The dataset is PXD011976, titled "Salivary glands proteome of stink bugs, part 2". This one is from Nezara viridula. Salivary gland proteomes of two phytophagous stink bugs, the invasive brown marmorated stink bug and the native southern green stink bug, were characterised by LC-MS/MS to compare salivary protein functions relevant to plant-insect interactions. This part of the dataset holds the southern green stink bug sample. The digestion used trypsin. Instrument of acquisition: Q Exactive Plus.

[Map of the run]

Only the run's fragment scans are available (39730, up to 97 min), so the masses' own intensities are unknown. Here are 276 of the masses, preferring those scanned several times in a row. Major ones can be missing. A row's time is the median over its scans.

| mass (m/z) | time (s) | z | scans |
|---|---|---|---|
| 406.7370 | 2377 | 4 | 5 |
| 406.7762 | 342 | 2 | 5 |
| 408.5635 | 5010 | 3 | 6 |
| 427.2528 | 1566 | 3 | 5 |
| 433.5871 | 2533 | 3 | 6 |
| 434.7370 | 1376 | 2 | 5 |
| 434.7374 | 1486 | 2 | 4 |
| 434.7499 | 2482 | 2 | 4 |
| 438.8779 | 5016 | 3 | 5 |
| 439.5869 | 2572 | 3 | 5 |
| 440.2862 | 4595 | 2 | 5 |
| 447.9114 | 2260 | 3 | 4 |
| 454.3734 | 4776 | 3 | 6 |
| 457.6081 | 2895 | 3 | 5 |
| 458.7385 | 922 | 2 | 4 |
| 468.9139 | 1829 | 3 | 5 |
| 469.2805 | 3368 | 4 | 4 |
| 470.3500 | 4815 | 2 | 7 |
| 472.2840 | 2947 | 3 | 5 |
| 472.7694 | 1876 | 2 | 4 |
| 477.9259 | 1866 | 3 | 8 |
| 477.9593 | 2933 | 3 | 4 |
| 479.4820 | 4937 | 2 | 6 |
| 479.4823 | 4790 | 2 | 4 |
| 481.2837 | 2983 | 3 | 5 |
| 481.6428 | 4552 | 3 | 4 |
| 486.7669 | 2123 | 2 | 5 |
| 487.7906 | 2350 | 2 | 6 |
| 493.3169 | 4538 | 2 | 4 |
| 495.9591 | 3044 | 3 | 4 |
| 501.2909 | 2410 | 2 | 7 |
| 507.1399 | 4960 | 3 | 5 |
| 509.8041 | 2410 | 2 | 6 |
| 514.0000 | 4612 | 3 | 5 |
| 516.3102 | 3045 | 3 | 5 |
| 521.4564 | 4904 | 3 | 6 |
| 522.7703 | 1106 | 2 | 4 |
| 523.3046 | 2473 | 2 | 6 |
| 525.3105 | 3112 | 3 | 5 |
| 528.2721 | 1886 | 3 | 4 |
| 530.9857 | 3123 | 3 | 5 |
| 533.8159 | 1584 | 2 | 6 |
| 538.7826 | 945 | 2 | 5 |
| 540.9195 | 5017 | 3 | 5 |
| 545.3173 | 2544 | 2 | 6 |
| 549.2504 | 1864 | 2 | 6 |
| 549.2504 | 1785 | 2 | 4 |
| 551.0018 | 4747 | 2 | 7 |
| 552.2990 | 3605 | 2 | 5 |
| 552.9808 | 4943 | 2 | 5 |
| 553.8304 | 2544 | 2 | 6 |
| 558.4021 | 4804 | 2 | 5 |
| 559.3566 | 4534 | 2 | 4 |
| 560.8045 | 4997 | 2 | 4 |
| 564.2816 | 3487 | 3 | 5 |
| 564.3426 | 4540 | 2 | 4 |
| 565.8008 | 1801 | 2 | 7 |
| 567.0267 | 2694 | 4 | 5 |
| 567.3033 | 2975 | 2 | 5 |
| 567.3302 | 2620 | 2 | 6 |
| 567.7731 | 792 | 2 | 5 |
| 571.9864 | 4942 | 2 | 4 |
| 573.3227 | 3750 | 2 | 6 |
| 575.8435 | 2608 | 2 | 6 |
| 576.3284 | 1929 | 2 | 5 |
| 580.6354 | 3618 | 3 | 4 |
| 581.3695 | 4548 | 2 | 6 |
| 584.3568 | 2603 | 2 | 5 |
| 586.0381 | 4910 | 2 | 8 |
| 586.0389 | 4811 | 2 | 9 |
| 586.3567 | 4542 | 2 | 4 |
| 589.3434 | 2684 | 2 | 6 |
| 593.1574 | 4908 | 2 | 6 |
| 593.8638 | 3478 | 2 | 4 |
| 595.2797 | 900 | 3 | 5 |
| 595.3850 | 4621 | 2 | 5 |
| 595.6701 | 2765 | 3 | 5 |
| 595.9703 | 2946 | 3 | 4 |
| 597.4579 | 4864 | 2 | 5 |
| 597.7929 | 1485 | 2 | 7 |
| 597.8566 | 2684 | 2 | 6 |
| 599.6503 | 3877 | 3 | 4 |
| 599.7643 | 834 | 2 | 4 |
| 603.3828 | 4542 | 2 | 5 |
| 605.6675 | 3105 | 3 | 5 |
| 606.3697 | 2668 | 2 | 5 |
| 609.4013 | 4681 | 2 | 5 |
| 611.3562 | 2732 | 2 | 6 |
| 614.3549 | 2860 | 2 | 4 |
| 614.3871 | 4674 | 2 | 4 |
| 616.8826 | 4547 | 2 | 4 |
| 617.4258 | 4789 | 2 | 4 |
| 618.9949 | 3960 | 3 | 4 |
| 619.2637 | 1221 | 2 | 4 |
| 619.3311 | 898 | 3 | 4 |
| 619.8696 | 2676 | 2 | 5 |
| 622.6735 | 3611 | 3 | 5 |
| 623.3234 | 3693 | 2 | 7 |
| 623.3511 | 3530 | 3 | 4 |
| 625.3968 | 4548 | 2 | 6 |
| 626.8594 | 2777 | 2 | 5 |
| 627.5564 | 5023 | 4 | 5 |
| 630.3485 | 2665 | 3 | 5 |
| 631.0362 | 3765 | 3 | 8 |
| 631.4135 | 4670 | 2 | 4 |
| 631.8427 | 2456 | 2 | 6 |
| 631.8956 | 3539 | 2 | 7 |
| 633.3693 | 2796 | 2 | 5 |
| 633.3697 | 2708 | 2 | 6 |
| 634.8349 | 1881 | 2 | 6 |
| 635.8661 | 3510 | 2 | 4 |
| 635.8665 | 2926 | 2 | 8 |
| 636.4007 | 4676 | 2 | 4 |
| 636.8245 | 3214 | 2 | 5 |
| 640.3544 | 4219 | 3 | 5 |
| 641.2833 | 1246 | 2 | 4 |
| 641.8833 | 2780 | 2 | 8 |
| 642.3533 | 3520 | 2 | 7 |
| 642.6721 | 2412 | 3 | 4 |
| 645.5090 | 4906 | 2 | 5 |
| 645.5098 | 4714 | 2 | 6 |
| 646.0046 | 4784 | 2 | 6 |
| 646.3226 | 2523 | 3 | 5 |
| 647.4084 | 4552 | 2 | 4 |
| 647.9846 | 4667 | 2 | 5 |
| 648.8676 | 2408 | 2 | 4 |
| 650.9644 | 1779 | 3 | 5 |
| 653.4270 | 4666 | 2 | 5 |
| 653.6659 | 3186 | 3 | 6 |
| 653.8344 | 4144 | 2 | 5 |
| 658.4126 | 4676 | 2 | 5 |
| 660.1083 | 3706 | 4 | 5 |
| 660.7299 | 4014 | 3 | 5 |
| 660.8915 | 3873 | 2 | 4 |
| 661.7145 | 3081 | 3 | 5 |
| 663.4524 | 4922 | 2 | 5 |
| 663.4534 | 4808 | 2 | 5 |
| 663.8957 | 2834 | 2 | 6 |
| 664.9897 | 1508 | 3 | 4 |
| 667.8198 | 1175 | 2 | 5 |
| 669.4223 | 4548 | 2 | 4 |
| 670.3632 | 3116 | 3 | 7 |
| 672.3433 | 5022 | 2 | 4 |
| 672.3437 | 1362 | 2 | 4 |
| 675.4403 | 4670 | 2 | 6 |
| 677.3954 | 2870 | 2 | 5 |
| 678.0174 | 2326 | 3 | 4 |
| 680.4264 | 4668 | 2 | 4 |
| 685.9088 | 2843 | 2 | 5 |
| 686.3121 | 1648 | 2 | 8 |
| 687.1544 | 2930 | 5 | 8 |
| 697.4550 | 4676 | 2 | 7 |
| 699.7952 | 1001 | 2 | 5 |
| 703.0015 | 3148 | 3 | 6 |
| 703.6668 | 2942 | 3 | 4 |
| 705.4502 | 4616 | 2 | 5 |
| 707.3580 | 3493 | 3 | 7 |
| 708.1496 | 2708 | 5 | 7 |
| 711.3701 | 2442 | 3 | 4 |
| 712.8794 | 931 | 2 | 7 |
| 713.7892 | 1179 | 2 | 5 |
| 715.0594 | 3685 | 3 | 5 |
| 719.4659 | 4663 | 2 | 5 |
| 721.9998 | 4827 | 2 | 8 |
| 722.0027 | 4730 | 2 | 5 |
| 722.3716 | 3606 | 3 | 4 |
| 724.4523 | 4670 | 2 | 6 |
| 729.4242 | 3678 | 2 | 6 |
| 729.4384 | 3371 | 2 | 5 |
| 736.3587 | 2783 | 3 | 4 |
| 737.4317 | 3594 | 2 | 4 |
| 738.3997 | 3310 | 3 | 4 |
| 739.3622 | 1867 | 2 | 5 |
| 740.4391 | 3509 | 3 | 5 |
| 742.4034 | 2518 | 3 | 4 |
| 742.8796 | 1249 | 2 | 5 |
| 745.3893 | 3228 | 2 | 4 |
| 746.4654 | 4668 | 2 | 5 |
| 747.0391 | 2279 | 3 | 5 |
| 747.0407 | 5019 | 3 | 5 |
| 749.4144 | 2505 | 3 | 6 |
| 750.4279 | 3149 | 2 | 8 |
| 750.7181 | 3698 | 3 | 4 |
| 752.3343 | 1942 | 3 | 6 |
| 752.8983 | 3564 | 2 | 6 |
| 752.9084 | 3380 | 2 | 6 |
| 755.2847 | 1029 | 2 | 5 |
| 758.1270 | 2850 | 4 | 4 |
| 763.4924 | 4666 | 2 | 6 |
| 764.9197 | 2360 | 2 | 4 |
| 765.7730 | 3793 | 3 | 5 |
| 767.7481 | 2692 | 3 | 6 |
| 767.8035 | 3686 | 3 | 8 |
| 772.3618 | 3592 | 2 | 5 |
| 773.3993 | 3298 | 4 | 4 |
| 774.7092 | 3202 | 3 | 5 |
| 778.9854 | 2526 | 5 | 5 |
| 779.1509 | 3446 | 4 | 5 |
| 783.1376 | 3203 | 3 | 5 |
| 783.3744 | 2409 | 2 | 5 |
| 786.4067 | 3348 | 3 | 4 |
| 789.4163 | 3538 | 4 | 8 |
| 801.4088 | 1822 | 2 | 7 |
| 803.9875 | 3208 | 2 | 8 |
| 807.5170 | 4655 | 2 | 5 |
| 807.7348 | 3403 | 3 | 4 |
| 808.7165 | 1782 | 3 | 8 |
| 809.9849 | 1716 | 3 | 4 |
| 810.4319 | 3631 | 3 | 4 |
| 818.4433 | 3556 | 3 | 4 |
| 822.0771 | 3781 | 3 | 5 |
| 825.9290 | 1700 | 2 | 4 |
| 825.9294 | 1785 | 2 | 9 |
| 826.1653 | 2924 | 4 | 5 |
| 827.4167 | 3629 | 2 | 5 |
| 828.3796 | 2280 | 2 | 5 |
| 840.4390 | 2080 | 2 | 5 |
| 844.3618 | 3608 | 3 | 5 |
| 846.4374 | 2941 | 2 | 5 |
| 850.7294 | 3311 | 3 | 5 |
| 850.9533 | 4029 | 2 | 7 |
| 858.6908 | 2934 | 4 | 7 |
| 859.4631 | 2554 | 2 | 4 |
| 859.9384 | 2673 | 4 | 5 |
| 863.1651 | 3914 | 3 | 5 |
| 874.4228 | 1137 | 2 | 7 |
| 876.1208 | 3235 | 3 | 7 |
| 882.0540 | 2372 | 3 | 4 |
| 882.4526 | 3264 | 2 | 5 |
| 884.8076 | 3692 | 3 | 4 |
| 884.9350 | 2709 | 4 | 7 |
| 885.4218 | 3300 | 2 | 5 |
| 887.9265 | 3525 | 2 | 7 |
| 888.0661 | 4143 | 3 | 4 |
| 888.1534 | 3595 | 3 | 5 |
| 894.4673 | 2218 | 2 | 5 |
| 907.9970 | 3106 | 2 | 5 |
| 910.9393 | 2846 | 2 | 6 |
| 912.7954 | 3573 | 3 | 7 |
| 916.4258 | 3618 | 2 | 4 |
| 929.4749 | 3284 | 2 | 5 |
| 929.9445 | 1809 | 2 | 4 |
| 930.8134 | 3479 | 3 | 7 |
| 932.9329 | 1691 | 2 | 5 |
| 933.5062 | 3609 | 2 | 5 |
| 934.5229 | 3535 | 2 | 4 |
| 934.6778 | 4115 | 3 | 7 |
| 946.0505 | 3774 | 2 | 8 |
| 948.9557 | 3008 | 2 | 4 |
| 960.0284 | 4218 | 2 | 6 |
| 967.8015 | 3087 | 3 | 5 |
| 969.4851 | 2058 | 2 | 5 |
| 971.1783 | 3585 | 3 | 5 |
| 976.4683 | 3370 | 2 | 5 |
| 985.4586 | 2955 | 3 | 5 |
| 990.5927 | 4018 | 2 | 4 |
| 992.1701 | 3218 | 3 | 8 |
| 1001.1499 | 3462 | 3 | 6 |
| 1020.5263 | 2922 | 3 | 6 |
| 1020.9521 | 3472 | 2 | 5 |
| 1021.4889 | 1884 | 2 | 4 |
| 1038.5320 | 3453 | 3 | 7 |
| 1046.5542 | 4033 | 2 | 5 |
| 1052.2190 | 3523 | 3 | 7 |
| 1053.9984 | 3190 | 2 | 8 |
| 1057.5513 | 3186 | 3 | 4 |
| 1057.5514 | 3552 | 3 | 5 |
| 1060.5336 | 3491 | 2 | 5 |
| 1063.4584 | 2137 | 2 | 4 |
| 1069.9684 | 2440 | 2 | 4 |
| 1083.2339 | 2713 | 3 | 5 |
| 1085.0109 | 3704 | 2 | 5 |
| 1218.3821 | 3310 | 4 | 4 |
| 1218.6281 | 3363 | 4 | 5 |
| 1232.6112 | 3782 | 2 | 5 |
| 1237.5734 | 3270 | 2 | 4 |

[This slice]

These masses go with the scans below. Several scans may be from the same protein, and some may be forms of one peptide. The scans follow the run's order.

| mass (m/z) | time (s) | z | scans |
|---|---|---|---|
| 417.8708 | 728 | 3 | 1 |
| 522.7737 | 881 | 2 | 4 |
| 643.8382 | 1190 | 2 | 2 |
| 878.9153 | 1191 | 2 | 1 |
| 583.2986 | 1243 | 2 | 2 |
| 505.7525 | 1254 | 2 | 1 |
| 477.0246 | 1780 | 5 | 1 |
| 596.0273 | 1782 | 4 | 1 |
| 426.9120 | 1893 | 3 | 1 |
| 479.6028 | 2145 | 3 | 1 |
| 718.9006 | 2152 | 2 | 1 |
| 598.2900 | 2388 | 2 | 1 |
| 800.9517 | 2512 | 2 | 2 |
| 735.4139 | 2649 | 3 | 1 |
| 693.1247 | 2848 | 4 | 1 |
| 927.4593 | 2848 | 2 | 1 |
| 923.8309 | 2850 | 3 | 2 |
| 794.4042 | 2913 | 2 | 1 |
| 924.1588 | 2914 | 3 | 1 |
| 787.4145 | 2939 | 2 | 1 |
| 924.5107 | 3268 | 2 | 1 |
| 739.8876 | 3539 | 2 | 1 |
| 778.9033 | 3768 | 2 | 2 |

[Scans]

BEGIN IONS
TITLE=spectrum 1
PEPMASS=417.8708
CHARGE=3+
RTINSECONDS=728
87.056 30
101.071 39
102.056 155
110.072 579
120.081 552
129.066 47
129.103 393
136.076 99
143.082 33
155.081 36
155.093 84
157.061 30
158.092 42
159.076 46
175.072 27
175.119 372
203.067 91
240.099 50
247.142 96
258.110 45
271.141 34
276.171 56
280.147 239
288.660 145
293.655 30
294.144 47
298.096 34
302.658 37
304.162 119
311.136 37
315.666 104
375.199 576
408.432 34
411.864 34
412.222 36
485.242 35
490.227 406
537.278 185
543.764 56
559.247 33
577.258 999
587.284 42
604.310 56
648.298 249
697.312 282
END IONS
Proposed sequence: FKEQAASDAER
Match confidence: firm
Protein: Nucleolar protein 14 (NEZAVI_LOCUS12720, A0A9P0HLV1)
Peak labels:
y5	577.26
y3	375.20
imm F	120.08
y4	490.23
y1	175.12
y6	648.30
imm E	102.06
y2	304.16
int. SD	203.07
b5	604.31
b2	276.17
y10-H2O²⁺	543.76
int. EQ-H2O	240.10
b5-NH3²⁺	294.14
int. AS	159.08
int. EQ	258.11
b5-NH3	587.28
y1-NH3	158.09
imm Q	101.07
b5²⁺	302.66
precursor-H2O³⁺	411.86
int. QAA	271.14
y5-H2O	559.25
int. AA	143.08
b5-H2O²⁺	293.66
int. SD-CO	175.07

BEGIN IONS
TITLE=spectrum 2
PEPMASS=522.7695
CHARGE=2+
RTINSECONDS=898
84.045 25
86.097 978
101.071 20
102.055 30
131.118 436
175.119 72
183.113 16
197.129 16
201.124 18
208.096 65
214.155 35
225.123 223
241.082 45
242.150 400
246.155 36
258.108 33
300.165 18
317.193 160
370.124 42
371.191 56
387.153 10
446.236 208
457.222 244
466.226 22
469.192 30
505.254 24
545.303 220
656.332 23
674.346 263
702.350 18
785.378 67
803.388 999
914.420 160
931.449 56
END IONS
Proposed sequence: not identified

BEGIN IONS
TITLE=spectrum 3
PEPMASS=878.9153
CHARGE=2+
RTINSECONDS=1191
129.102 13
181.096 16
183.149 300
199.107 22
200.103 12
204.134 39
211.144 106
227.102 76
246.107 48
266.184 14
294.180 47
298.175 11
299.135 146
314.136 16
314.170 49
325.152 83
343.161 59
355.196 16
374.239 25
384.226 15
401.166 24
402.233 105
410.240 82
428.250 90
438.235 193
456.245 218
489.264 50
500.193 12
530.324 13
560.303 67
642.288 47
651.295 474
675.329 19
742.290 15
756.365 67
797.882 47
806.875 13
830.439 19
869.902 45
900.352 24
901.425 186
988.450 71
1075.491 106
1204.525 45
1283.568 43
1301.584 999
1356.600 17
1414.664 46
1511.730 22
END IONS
Proposed sequence: SGTPIPESSPEDASPSAK
Match confidence: firm
Protein: Uncharacterized protein (NEZAVI_LOCUS15399, A0A9P0HUS0)
Peak labels:
y13	1301.58
y13²⁺	651.30
int. PI-CO	183.15
b5	456.25
b5-H2O	438.24
y9	901.43
y11	1075.49
int. PI	211.14
y4	402.23
a5	428.25
b4-H2O	325.15
int. PE	227.10
y10	988.45
y15²⁺	756.37
y6	560.30
b4	343.16
y5	489.26
b3	246.11
y16-H2O²⁺	797.88
y13-H2O²⁺	642.29
y14	1414.66
y12	1204.53
precursor-H2O²⁺	869.90
y13-H2O	1283.57
int. PESS	401.17
y15	1511.73
int. TP	199.11
y7	675.33
int. TP-H2O	181.10
int. PES	314.14
y4-H2O	384.23
y1-H2O	129.10

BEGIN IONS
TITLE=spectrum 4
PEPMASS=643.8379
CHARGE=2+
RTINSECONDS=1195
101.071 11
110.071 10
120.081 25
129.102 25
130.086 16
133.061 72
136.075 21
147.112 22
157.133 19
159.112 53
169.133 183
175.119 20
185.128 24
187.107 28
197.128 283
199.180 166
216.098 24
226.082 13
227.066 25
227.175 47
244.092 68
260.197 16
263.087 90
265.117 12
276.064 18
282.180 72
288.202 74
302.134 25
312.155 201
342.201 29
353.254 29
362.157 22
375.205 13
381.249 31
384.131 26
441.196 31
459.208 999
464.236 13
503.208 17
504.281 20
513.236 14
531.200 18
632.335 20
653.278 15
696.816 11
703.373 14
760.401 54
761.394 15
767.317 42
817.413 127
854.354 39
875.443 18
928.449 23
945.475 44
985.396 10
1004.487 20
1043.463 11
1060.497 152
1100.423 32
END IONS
Proposed sequence: not identified

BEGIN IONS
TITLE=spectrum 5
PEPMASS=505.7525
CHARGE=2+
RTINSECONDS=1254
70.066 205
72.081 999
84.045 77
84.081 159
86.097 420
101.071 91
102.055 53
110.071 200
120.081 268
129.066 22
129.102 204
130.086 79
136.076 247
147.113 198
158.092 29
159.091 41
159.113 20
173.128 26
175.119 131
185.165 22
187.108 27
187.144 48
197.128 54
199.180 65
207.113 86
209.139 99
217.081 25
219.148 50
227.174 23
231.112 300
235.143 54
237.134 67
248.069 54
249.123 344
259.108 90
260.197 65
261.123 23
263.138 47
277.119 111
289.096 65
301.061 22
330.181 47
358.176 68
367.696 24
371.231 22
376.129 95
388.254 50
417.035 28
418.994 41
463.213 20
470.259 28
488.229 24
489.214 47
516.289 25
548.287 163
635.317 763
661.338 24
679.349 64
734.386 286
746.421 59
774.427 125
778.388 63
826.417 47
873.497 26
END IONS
Proposed sequence: EFVSC(+57.02)QIK
Match confidence: firm
Protein: Uncharacterized protein (NEZAVI_LOCUS15399, A0A9P0HUS0)
Peak labels:
imm V	72.08
y5	635.32
imm L/I	86.10
a2	249.12
y6	734.39
imm F	120.08
y1-H2O	129.10
y1	147.11
y4	548.29
imm K-NH3	84.08
b2	277.12
int. SC(+57.02)Q	376.13
imm Q	101.07
b2-H2O	259.11
y1-NH3	130.09
imm E-H2O	84.05
b3-H2O	358.18
y2	260.20
int. C(+57.02)Q	289.10
int. SC(+57.02)	248.07
a1	102.06
y3	388.25
int. SC(+57.02)QI	489.21
int. VS	187.11
y6²⁺	367.70
y3-NH3	371.23
int. VS-CO	159.11
b4	463.21

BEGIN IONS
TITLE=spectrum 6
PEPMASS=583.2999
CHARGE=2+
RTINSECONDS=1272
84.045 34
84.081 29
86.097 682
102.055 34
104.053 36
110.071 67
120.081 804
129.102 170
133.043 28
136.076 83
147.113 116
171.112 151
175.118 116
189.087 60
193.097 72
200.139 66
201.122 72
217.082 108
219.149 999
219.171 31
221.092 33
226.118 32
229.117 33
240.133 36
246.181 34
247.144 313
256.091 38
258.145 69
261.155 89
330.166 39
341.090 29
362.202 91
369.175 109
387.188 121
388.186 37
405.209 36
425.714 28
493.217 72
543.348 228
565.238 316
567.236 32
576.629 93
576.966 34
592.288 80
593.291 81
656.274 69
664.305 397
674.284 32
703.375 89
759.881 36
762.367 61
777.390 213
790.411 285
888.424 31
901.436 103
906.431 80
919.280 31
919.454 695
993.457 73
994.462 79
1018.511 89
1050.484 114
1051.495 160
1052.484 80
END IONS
Proposed sequence: FVESC(+57.02)PTVVK
Match confidence: firm
Protein: 39S ribosomal protein L12, mitochondrial (NEZAVI_LOCUS2514, A0A9P0H3D1)
Peak labels:
a2	219.15
imm F	120.08
y8	919.45
b2	247.14
y7	790.41
y5	543.35
y1-H2O	129.10
y1	147.11
int. ES	217.08
y8-H2O	901.44
y9	1018.51
y6	703.38
int. TV	201.12
int. ES-CO	189.09
y2	246.18
imm E-H2O	84.05
imm E	102.06
int. VE	229.12
imm K-NH3	84.08
imm C(cam)	133.04

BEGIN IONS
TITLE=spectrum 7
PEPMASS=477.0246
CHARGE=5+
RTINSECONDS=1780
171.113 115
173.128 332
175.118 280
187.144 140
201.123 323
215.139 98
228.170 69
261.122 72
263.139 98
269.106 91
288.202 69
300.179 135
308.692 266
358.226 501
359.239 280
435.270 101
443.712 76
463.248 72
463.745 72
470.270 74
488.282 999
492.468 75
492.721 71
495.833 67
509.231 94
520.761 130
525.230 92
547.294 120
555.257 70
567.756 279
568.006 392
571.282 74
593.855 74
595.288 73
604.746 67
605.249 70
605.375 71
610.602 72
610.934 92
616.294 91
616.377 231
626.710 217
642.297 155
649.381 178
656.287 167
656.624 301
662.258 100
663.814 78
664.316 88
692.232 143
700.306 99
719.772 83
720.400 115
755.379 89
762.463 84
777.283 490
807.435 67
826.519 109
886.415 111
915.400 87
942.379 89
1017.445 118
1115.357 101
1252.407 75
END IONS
Proposed sequence: LGLMHDDC(+57.02)LHEDDDVKEALR
Match confidence: firm
Protein: Cytochrome b-c1 complex subunit 7 (NEZAVI_LOCUS14079, A0A9P0HPX7)
Peak labels:
y4	488.28
y6²⁺	358.23
y16³⁺ M+1	656.62
y1	175.12
y3	359.24
y5²⁺	308.69
y5	616.38
y16³⁺	656.29
y5-NH3²⁺	300.18
b2	171.11
y15³⁺ M+1	610.93
b8	942.38
y11²⁺ M+1	664.32
y15²⁺	915.40
y11²⁺	663.81
y4-H2O	470.27
y10²⁺	595.29
y15³⁺	610.60
y2	288.20

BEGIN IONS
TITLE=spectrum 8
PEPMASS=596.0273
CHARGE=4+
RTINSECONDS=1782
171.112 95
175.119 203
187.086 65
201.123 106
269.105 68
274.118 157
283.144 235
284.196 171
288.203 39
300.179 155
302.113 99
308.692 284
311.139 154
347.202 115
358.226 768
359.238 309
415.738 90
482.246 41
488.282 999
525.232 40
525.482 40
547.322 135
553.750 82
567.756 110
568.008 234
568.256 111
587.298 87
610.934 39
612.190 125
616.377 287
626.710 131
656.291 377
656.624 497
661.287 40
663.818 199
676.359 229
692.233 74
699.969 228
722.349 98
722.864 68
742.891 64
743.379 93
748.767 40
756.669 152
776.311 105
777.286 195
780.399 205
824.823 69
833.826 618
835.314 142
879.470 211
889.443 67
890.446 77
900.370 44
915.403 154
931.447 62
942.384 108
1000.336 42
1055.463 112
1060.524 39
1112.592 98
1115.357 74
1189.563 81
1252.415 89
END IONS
Same neutral mass as scan 7, in a different charge state and at about the same time. Shared peaks include that scan's y3, y4, y5, y5²⁺, y6²⁺, y11²⁺, y15²⁺ and y16³⁺.
Proposed sequence: LGLMHDDC(+57.02)LHEDDDVKEALR
Match confidence: firm
Protein: Cytochrome b-c1 complex subunit 7 (NEZAVI_LOCUS14079, A0A9P0HPX7)
Peak labels:
y4	488.28
y6²⁺	358.23
b14²⁺	833.83
y16³⁺ M+1	656.62
y16³⁺	656.29
y3	359.24
y5	616.38
y5²⁺	308.69
y19⁴⁺ M+1	568.01
y17³⁺	699.97
y1	175.12
y11²⁺	663.82
b3	284.20
y5-NH3²⁺	300.18
y15²⁺	915.40
y19³⁺	756.67
b9	1055.46
y19⁴⁺ M+2	568.26
y19⁴⁺	567.76
b8	942.38
b13²⁺	776.31
b2	171.11
y7²⁺	415.74
y10	1189.56
b14-H2O²⁺	824.82
int. MH	269.11
y17⁴⁺	525.23
b11²⁺	661.29
y17⁴⁺ M+1	525.48
y2	288.20
y9	1060.52

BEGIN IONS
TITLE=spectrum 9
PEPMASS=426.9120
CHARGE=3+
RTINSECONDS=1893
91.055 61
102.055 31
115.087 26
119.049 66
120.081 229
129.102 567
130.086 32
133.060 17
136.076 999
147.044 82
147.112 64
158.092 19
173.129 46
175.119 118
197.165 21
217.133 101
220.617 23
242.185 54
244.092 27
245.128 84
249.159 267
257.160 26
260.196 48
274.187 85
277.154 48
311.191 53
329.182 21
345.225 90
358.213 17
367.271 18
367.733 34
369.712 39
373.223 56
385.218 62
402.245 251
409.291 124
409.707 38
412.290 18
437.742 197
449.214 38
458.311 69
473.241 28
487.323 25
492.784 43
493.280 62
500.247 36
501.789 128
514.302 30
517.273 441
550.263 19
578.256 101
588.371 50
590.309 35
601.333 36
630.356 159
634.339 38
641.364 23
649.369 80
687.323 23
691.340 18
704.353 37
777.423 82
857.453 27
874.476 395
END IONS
Proposed sequence: YLKPFLDQVR
Match confidence: firm
Protein: Cytochrome b-c1 complex subunit 7 (NEZAVI_LOCUS14079, A0A9P0HPX7)
Peak labels:
imm Y	136.08
y4	517.27
y7	874.48
a2	249.16
y3	402.25
imm F	120.08
y7²⁺	437.74
y5	630.36
y8²⁺	501.79
y1	175.12
int. PF-CO	217.13
y2	274.19
int. PF	245.13
y6	777.42
b5	649.37
y3-NH3	385.22
y8-NH3²⁺	493.28
int. KPF	373.22
int. LK	242.19
b2	277.15
y8-H2O²⁺	492.78
y4-NH3	500.25
int. PFLD	473.24
y7-NH3	857.45
int. DQ	244.09
y2-NH3	257.16
y1-NH3	158.09
int. PFL	358.21

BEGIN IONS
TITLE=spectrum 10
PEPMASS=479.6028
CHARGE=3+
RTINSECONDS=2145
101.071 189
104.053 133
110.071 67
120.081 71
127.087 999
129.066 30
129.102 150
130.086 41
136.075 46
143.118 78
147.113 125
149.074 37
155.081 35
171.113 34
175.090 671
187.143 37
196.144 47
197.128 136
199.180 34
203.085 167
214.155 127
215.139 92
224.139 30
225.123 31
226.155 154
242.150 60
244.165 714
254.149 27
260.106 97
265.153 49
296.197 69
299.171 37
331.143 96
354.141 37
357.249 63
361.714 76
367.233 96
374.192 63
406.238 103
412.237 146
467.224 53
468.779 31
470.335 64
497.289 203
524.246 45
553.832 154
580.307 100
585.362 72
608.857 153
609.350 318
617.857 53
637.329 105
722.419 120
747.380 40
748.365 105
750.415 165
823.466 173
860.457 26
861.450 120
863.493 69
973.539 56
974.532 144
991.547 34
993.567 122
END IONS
Proposed sequence: AMQLGITHDILPK
Match confidence: firm
Protein: Cytochrome b-c1 complex subunit 7 (NEZAVI_LOCUS14079, A0A9P0HPX7)
Peak labels:
y2	244.17
a2	175.09
y11-NH3²⁺	609.35
y9²⁺	497.29
imm Q	101.07
y7	823.47
b2	203.09
y10²⁺	553.83
y2-H2O	226.16
y11-H2O²⁺	608.86
y1-H2O	129.10
y7²⁺	412.24
int. IT-H2O	197.13
imm M	104.05
int. QL-CO	214.16
y1	147.11
y9	993.57
y6	722.42
b12-NH3²⁺	637.33
int. MQ	260.11
b3	331.14
int. IT	215.14
int. LG-CO	143.12
y6²⁺	361.71
y5	585.36
imm H	110.07
y4	470.34
y3	357.25
int. QL	242.15
y11²⁺	617.86
int. ITHD	467.22
y1-NH3	130.09
int. IT-CO	187.14
int. THD	354.14
int. QLG	299.17
int. LG	171.11
y8²⁺	468.78

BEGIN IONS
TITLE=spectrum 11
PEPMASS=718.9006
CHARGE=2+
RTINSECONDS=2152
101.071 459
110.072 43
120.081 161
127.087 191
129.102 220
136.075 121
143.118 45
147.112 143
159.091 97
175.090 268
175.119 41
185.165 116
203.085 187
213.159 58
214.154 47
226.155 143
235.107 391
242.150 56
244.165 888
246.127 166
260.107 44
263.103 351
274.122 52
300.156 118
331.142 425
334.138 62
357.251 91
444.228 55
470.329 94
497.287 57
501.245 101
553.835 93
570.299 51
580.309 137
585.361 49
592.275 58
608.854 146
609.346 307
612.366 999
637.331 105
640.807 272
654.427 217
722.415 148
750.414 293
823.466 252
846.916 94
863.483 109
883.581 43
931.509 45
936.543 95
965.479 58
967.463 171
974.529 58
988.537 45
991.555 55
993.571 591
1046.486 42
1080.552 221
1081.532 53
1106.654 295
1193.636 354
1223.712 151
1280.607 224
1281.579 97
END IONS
Same neutral mass as scan 10, in a different charge state and at about the same time. Shared peaks include scan 10's y3, y4, y5, y6, y7, y9, y9²⁺ and y10²⁺.
Proposed sequence: AMQLGITHDILPK
Match confidence: firm
Protein: Cytochrome b-c1 complex subunit 7 (NEZAVI_LOCUS14079, A0A9P0HPX7)
Peak labels:
y2	244.17
y9	993.57
imm Q	101.07
b3	331.14
b11	1193.64
y11-NH3²⁺	609.35
y10	1106.65
a2	175.09
y7	823.47
b10	1080.55
y1-H2O	129.10
b2	203.09
b9	967.46
y6	722.42
y11-H2O²⁺	608.85
y1	147.11
y2-H2O	226.16
b12-NH3²⁺	637.33
b5	501.25
y8	936.54
y4	470.33
y10²⁺	553.84
y3	357.25
y9²⁺	497.29
int. QL	242.15
b4	444.23
y5	585.36
int. QL-CO	214.15
int. MQ	260.11
imm H	110.07

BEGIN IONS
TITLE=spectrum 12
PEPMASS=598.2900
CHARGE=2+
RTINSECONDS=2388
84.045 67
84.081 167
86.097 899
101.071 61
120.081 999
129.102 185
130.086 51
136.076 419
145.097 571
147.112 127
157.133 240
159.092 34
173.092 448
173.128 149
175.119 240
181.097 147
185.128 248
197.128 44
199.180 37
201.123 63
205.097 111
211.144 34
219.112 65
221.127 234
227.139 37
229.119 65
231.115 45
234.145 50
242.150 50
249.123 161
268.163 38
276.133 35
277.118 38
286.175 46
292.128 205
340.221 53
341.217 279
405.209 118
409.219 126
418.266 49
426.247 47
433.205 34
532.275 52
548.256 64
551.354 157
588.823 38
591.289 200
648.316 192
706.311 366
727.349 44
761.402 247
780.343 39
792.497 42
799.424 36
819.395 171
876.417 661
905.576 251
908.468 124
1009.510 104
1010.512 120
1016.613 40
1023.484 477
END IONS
Proposed sequence: TAFGLDWTER
Match confidence: firm
Protein: Uncharacterized protein (NEZAVI_LOCUS15399, A0A9P0HUS0)
Peak labels:
imm F	120.08
imm L/I	86.10
y7	876.42
a2	145.10
y8	1023.48
b2	173.09
y5	706.31
y1	175.12
y4	591.29
y6	819.40
y3	405.21
int. FG	205.10
imm E-H2O	84.05
int. AF	219.11
int. LD	229.12
int. LD-CO	201.12
int. AFG	276.13
int. FGLD	433.21
imm W	159.09
Apparently also in the isolation window: LATFIDDLASK (2+, m/z 597.33): y1 147.11, b2 185.13, y2 234.15, b3 286.18, y4 418.27, y6 648.32, y7 761.40, y8 908.47

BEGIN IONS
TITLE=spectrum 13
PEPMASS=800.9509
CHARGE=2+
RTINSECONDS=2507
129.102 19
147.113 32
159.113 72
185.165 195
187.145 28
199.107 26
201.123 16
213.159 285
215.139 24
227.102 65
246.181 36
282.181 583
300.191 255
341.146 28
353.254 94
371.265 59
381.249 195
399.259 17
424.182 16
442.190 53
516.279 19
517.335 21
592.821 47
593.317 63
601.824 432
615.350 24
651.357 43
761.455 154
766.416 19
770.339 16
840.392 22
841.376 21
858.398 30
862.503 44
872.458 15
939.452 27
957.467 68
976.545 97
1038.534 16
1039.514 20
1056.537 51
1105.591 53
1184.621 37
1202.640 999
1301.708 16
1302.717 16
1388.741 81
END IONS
Proposed sequence: VLSVPENTPFTAVVK
Match confidence: firm
Protein: Ubiquitin-fold modifier 1 (NEZAVI_LOCUS2007, A0A9P0E4U0)
Peak labels:
y11	1202.64
b3-H2O	282.18
y11²⁺	601.82
b2	213.16
b3	300.19
b4-H2O	381.25
a2	185.17
y7	761.46
y9	976.55
y13	1388.74
int. PE	227.10
y11-H2O²⁺ M+1	593.32
a4	371.27
y10	1105.59
int. PENT	442.19
y11-H2O²⁺	592.82
y8	862.50
y12²⁺	651.36
y11-H2O	1184.62
y2	246.18
y1	147.11
int. PEN	341.15
int. TP	199.11
int. PFTAVV	615.35
y5	517.34
y1-H2O	129.10
int. PFTAV	516.28
b4	399.26
int. LS	201.12
y12 M+1	1302.72
y12	1301.71

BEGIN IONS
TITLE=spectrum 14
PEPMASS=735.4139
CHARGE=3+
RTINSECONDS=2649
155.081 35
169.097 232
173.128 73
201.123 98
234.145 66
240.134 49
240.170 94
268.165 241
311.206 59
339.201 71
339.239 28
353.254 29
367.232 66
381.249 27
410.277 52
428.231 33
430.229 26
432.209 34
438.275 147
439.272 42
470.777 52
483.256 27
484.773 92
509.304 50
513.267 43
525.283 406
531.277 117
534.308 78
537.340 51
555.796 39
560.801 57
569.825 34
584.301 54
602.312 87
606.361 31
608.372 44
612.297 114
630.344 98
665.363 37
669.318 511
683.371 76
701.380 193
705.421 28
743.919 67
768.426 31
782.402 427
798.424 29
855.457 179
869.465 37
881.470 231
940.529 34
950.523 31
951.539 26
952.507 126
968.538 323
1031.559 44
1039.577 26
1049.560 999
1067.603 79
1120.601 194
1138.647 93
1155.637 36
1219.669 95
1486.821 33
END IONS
Proposed sequence: no reliable match

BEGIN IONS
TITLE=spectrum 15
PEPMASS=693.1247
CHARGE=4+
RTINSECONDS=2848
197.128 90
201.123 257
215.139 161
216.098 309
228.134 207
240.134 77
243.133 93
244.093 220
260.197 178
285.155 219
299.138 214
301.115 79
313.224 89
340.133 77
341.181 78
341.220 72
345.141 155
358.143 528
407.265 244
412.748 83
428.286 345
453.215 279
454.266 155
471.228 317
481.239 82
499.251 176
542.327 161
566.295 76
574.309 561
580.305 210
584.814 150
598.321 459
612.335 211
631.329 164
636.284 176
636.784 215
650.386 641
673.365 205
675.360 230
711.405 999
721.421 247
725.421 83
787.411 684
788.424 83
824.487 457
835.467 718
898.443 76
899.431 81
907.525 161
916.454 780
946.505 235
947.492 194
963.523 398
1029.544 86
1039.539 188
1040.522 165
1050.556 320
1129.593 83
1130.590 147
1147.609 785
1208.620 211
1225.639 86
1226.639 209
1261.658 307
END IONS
Proposed sequence: VPAATSAIITNEGIGINPSQNAGSVFLK
Match confidence: firm
Protein: Ubiquitin-fold modifier 1 (NEZAVI_LOCUS2007, A0A9P0E4U0)
Peak labels:
b8	711.41
y11	1147.61
y8	835.47
y6	650.39
y11²⁺	574.31
b7	598.32
b9	824.49
y9	963.52
y10	1050.56
int. TN	216.10
y12	1261.66
y7	721.42
y3	407.27
y9-NH3	946.51
int. NE	244.09
int. GIN	285.16
b13-NH3	1208.62
b7-H2O	580.31
int. IN	228.13
y2	260.20
int. PAATSA	499.25
y12²⁺	631.33
b10-H2O	907.53
int. IT	215.14
int. TNE	345.14
y11-NH3	1130.59
b2	197.13
b13	1225.64
y11-H2O	1129.59
int. NEG	301.12
int. PAAT	341.18
int. PAA	240.13
int. GIGI	341.22

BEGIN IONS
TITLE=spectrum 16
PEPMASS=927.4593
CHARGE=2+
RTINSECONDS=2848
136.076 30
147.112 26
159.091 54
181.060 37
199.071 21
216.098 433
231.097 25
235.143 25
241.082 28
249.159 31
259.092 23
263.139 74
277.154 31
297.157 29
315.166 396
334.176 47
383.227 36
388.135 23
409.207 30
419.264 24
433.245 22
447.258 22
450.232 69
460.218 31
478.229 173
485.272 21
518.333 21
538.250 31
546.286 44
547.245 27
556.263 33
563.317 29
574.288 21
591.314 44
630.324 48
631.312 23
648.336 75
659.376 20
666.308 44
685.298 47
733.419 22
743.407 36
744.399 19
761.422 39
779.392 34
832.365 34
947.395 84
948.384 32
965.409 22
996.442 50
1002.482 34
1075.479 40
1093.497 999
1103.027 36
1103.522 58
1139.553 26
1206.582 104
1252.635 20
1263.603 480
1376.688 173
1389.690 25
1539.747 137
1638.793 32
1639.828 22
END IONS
Proposed sequence: SQVYIGLPGC(+57.02)LQEFDK
Match confidence: firm
Protein: Endoplasmic reticulum resident protein 29 C-terminal domain-containing protein (NEZAVI_LOCUS11943, A0A9P0HJS5)
Peak labels:
y9	1093.50
y11	1263.60
b2	216.10
b3	315.17
y12	1376.69
b4	478.23
y13	1539.75
y10	1206.58
b6	648.34
int. VY	263.14
a4	450.23
y8	996.44
b6-H2O	630.32
int. YIG	334.18
int. PGC(+57.02)LQE	685.30
b5	591.31
y5	666.31
y9-H2O	1075.48
b7	761.42
b7-H2O	743.41
y6	779.39
int. YI-CO	249.16
b4-H2O	460.22
y4	538.25
int. YI	277.15
y3	409.21
imm Y	136.08
b3-H2O	297.16
a5	563.32
y1	147.11
int. VY-CO	235.14
b6-NH3	631.31
a7	733.42
int. YIGL	447.26
int. VYIG	433.25
b5-NH3	574.29
b2-NH3	199.07
b7-NH3	744.40
Apparently also in the isolation window: EEEWSDGENDVVHLSSSNFDELIK (3+, m/z 926.75): b2 259.09, b3 388.14, y10 1139.55, y11 1252.64, y12 1389.69

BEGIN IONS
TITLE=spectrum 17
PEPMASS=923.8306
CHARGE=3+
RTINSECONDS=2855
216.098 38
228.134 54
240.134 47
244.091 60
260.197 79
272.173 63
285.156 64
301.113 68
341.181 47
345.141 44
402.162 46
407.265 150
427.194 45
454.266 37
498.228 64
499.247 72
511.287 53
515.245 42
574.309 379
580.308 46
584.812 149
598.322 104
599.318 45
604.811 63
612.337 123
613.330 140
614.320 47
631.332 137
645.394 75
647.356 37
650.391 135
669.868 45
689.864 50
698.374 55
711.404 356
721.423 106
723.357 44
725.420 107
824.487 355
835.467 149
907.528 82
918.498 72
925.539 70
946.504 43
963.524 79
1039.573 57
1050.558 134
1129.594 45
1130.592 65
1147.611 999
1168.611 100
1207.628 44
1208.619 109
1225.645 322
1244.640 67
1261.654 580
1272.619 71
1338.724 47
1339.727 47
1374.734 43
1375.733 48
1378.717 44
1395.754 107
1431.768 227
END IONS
The same neutral mass as scan 15, at another charge and at about the same time. Recurring here: that scan's y7, y8, y9, y10, y11, y11²⁺, y12 and y12²⁺.
Proposed sequence: VPAATSAIITNEGIGINPSQNAGSVFLK
Match confidence: good
Also possible: PVAATSAIITNEGIGINPSQNAGSVFLK, speculative
The peaks leave doubt about the order of one residue pair.
Protein: Ubiquitin-fold modifier 1 (NEZAVI_LOCUS2007, A0A9P0E4U0)
Peak labels, assuming the first:
y11	1147.61
y12	1261.65
y11²⁺	574.31
b8	711.40
b9	824.49
b13	1225.65
y14	1431.77
y3	407.27
y8	835.47
y12²⁺	631.33
y6	650.39
y10	1050.56
b13-NH3	1208.62
b15	1395.75
y7	721.42
b7	598.32
b12	1168.61
b10-H2O	907.53
y9	963.52
y2	260.20
int. PAATSA	499.25
b10	925.54
int. NEG	301.11
y12-NH3	1244.64
y11-NH3	1130.59
int. GIN	285.16
int. PSQNA	498.23
int. NE	244.09
b11	1039.57
int. IN	228.13
y13 M+1	1375.73
int. PAAT	341.18
b14 M+1	1339.73
b14	1338.72
int. PAA	240.13
int. TNEG	402.16
b7-H2O	580.31
int. NPSQ	427.19
y11-H2O	1129.59
b13-H2O	1207.63
b15-NH3	1378.72
int. TNE	345.14
y13	1374.73
y9-NH3	946.50
int. TN	216.10

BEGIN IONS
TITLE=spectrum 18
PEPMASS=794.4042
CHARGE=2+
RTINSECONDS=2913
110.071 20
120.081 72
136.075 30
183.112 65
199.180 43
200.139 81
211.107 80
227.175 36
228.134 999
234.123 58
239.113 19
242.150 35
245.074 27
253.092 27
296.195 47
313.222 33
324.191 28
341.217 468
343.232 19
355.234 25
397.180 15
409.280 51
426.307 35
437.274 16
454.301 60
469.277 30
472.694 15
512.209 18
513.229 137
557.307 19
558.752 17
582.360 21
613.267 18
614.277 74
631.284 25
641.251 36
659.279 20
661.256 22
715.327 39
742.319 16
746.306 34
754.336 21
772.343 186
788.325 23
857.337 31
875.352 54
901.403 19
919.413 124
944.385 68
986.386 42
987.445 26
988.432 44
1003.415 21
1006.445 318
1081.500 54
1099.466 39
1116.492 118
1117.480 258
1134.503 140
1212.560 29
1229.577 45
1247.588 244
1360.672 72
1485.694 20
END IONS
Proposed sequence: LNILQSFGTTHDEL
Match confidence: firm
Protein: Endoplasmic reticulum resident protein 29 C-terminal domain-containing protein (NEZAVI_LOCUS11943, A0A9P0HJS5)
Peak labels:
b2	228.13
b3	341.22
y9	1006.45
y10-NH3	1117.48
y11	1247.59
y7	772.34
y10	1134.50
y4	513.23
y8	919.41
y10-H2O	1116.49
a2	200.14
b2-NH3	211.11
y5	614.28
imm F	120.08
y12	1360.67
b4	454.30
y11-H2O	1229.58
y9-H2O	988.43
int. IL-CO	199.18
y6	715.33
int. IL	227.18
a4	426.31
int. LQ	242.15
a3	313.22
int. NILQ	469.28
b3-NH3	324.19
int. HD	253.09
int. ILQ	355.23
b5	582.36
y7-H2O	754.34
imm H	110.07
y8-H2O	901.40
int. TH	239.11
y10-H2O²⁺	558.75
b4-NH3	437.27
int. GTTH	397.18

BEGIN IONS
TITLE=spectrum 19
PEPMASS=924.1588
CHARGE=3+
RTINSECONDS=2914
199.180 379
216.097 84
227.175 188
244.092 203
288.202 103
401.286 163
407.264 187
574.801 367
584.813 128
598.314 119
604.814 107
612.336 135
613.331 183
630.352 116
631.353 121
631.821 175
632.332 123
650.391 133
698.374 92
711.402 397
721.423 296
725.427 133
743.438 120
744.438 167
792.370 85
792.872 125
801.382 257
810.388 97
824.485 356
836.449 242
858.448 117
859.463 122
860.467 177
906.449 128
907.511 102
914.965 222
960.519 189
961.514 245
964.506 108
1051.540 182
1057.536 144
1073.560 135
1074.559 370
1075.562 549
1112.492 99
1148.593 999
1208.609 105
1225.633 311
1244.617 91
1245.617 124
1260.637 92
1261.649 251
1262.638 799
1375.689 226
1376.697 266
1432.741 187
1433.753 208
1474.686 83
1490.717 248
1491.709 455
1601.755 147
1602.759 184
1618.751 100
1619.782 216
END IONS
Relative to scan 17, the neutral mass is about 0.98 Da heavier. The peaks in common include scan 17's b7, b8, b9, b13, y3, y6 and y7. Shifted by that mass, divided by the ion's charge: that scan's y8 to 836.45, y9 to 964.51, y10 to 1051.54, y11 to 1148.59, y11²⁺ to 574.80.
Proposed sequence: VPAATSAIITNEGIGINPSQN(+0.98)AGSVFLK
Match confidence: good
Protein: Ubiquitin-fold modifier 1 (NEZAVI_LOCUS2007, A0A9P0E4U0)
Peak labels:
y11	1148.59
y12	1262.64
b8	711.40
int. II-CO	199.18
y11²⁺	574.80
b9	824.49
b13	1225.63
y7	721.42
y8	836.45
y14 M+1	1433.75
int. NE	244.09
int. II	227.18
y14	1432.74
y3	407.26
y10	1051.54
y12²⁺	631.82
y6	650.39
y12-NH3	1245.62
b7	598.31
y9	964.51
b13-NH3	1208.61
y12-H2O	1244.62
int. TN	216.10

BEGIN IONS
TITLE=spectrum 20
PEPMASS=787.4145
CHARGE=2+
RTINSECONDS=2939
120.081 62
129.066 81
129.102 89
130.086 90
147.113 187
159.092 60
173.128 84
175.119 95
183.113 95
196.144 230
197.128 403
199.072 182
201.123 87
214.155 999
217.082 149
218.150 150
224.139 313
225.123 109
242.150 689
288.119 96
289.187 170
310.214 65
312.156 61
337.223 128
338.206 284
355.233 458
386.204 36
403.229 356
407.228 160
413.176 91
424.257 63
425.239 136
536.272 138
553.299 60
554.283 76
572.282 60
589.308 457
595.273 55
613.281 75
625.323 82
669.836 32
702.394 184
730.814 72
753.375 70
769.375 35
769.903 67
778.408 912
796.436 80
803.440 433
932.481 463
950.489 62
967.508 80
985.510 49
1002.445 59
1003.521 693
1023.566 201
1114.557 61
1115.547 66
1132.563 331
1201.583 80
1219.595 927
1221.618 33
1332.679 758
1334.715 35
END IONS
Proposed sequence: QLLSEAETLWNAAK
Match confidence: firm
Protein: Endoplasmic reticulum resident protein 29 C-terminal domain-containing protein (NEZAVI_LOCUS11943, A0A9P0HJS5)
Peak labels:
a2	214.16
y11	1219.60
precursor-H2O²⁺	778.41
y12	1332.68
y9	1003.52
b2	242.15
y8	932.48
b3	355.23
y5	589.31
y7	803.44
y4	403.23
y10	1132.56
b2-H2O	224.14
b3-NH3	338.21
y1	147.11
y6	702.39
int. SE-H2O	199.07
y3	289.19
y2	218.15
int. SE	217.08
b4-NH3	425.24
b3-H2O	337.22
b2-NH3	225.12
int. SEA	288.12
y1-NH3	130.09
y1-H2O	129.10
y2-NH3	201.12
b6-NH3	625.32
b9-H2O	967.51
y11-H2O	1201.58
b5-NH3	554.28
b7-H2O	753.38
b4-H2O	424.26
y10-H2O	1114.56
imm W	159.09
b5-H2O	553.30
y5-NH3	572.28
b9	985.51
y4-NH3	386.20

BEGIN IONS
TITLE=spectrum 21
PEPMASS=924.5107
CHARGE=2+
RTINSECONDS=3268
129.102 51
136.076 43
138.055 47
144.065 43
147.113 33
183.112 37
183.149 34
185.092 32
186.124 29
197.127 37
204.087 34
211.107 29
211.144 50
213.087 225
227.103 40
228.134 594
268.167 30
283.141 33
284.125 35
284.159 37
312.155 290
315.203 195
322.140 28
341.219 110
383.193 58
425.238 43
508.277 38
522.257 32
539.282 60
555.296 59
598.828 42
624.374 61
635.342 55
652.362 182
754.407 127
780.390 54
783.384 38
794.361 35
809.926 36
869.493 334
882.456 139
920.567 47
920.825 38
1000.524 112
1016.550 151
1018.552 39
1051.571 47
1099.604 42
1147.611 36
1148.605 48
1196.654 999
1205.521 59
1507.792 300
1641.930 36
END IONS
Proposed sequence: LNLPDVPVMPLGGMVPAK
Match confidence: good
Protein: 39S ribosomal protein L12, mitochondrial (NEZAVI_LOCUS2514, A0A9P0H3D1)
Peak labels:
y12	1196.65
b2	228.13
y9	869.49
y15	1507.79
int. PDV	312.16
int. PD	213.09
y3	315.20
b6	652.36
y15²⁺	754.41
y10	1000.52
b3	341.22
a6	624.37
int. PLGGMV	555.30
b6-NH3	635.34
y1-H2O	129.10
int. LP	211.14
int. LPDV	425.24
y12²⁺	598.83
y11	1099.60
int. PDVPV	508.28
int. VP	197.13
int. LP-CO	183.15
y1	147.11
int. PD-CO	185.09
int. PLG	268.17
b2-NH3	211.11

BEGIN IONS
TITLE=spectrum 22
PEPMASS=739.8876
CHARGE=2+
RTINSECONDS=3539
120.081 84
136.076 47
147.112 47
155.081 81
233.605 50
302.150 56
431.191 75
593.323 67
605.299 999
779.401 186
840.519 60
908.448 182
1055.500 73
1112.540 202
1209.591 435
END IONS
Proposed sequence: VGIPGFEWFGLEK
Match confidence: firm
Protein: Purple acid phosphatase (NEZAVI_LOCUS11888, A0A9P0MSD9)
Peak labels:
y10²⁺	605.30
y10	1209.59
y9	1112.54
y6	779.40
y7	908.45
imm F	120.08
int. PG	155.08
int. PGFE	431.19
y8	1055.50
y5	593.32
int. PGF	302.15
y1	147.11

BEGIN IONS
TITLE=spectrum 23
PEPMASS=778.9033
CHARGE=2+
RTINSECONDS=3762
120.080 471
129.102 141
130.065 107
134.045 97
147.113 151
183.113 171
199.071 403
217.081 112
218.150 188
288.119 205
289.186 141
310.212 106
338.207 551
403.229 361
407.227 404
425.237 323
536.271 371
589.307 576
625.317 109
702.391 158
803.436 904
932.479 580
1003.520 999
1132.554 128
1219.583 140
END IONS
Compared with scan 20, the neutral mass is about 17.02 Da lighter. The peaks in common include that scan's y4, y5, y6, y7, y8, y9, y10 and y11. Moved by the same mass: scan 20's b3 to 338.21.
Proposed sequence: (-17.03)-QLLSEAETLWNAAK
Match confidence: firm
Protein: Endoplasmic reticulum resident protein 29 C-terminal domain-containing protein (NEZAVI_LOCUS11943, A0A9P0HJS5)
Peak labels:
y9	1003.52
y7	803.44
y8	932.48
y5	589.31
b3	338.21
b4-H2O	407.23
int. SE-H2O	199.07
b5-H2O	536.27
y4	403.23
b4	425.24
int. SEA	288.12
y2	218.15
y6	702.39
y1	147.11
y1-H2O	129.10
y3	289.19
y11	1219.58
y10	1132.55
int. SE	217.08
b6	625.32
a3	310.21

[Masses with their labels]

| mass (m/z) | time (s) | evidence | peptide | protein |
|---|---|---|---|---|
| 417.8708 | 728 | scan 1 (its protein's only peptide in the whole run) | FKEQAASDAER | Nucleolar protein 14 (A0A9P0HLV1) (rests on one peptide) |
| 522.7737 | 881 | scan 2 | no label | - |
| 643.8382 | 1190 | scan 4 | no label | - |
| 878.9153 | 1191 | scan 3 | SGTPIPESSPEDASPSAK | Uncharacterized protein (A0A9P0HUS0) |
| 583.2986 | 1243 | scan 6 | FVESC(+57.02)PTVVK | 39S ribosomal protein L12, mitochondrial (A0A9P0H3D1) |
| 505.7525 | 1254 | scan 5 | EFVSC(+57.02)QIK | Uncharacterized protein (A0A9P0HUS0) |
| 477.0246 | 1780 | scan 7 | LGLMHDDC(+57.02)LHEDDDVKEALR | Cytochrome b-c1 complex subunit 7 (A0A9P0HPX7) |
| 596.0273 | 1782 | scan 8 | LGLMHDDC(+57.02)LHEDDDVKEALR | Cytochrome b-c1 complex subunit 7 (A0A9P0HPX7) |
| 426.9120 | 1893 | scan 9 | YLKPFLDQVR | Cytochrome b-c1 complex subunit 7 (A0A9P0HPX7) |
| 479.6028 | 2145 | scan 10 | AMQLGITHDILPK | Cytochrome b-c1 complex subunit 7 (A0A9P0HPX7) |
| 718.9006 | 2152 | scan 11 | AMQLGITHDILPK | Cytochrome b-c1 complex subunit 7 (A0A9P0HPX7) |
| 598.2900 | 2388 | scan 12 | TAFGLDWTER | Uncharacterized protein (A0A9P0HUS0) |
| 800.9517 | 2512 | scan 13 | VLSVPENTPFTAVVK | Ubiquitin-fold modifier 1 (A0A9P0E4U0) |
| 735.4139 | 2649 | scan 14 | no label | - |
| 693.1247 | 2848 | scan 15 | VPAATSAIITNEGIGINPSQNAGSVFLK | Ubiquitin-fold modifier 1 (A0A9P0E4U0) |
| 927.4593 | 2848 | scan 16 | SQVYIGLPGC(+57.02)LQEFDK | Endoplasmic reticulum resident protein 29 C-terminal domain-containing protein (A0A9P0HJS5) |
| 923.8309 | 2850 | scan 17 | VPAATSAIITNEGIGINPSQNAGSVFLK | Ubiquitin-fold modifier 1 (A0A9P0E4U0) |
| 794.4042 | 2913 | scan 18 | LNILQSFGTTHDEL | Endoplasmic reticulum resident protein 29 C-terminal domain-containing protein (A0A9P0HJS5) |
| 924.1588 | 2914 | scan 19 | VPAATSAIITNEGIGINPSQN(+0.98)AGSVFLK | Ubiquitin-fold modifier 1 (A0A9P0E4U0) |
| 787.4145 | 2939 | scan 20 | QLLSEAETLWNAAK | Endoplasmic reticulum resident protein 29 C-terminal domain-containing protein (A0A9P0HJS5) |
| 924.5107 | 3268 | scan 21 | LNLPDVPVMPLGGMVPAK | 39S ribosomal protein L12, mitochondrial (A0A9P0H3D1) |
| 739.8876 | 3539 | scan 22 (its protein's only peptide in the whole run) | VGIPGFEWFGLEK | Purple acid phosphatase (A0A9P0MSD9) (rests on one peptide) |
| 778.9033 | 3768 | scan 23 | (-17.03)-QLLSEAETLWNAAK | Endoplasmic reticulum resident protein 29 C-terminal domain-containing protein (A0A9P0HJS5) |

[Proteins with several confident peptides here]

- Scans 3, 5 and 12: 3 peptides of Uncharacterized protein (NEZAVI_LOCUS15399, A0A9P0HUS0). These scans cover residues 90-107, 428-435 and 720-729 of its 790 residues.
- Scans 6 and 21: 2 peptides of 39S ribosomal protein L12, mitochondrial (NEZAVI_LOCUS2514, A0A9P0H3D1). These scans cover residues 70-87 and 138-147 of its 172 residues.
- Scans 7, 8, 9, 10 and 11: 3 peptides of Cytochrome b-c1 complex subunit 7 (NEZAVI_LOCUS14079, A0A9P0HPX7). These scans cover residues 30-49, 66-78 and 90-99 of its 112 residues.
- Scans 13, 15, 17 and 19: 2 peptides of Ubiquitin-fold modifier 1 (NEZAVI_LOCUS2007, A0A9P0E4U0). These scans cover residues 63-77 and 85-112 of its 129 residues.
- Scans 16, 18, 20 and 23: 3 peptides of Endoplasmic reticulum resident protein 29 C-terminal domain-containing protein (NEZAVI_LOCUS11943, A0A9P0HJS5). These scans cover residues 9-24, 40-53 and 106-119 of its 119 residues.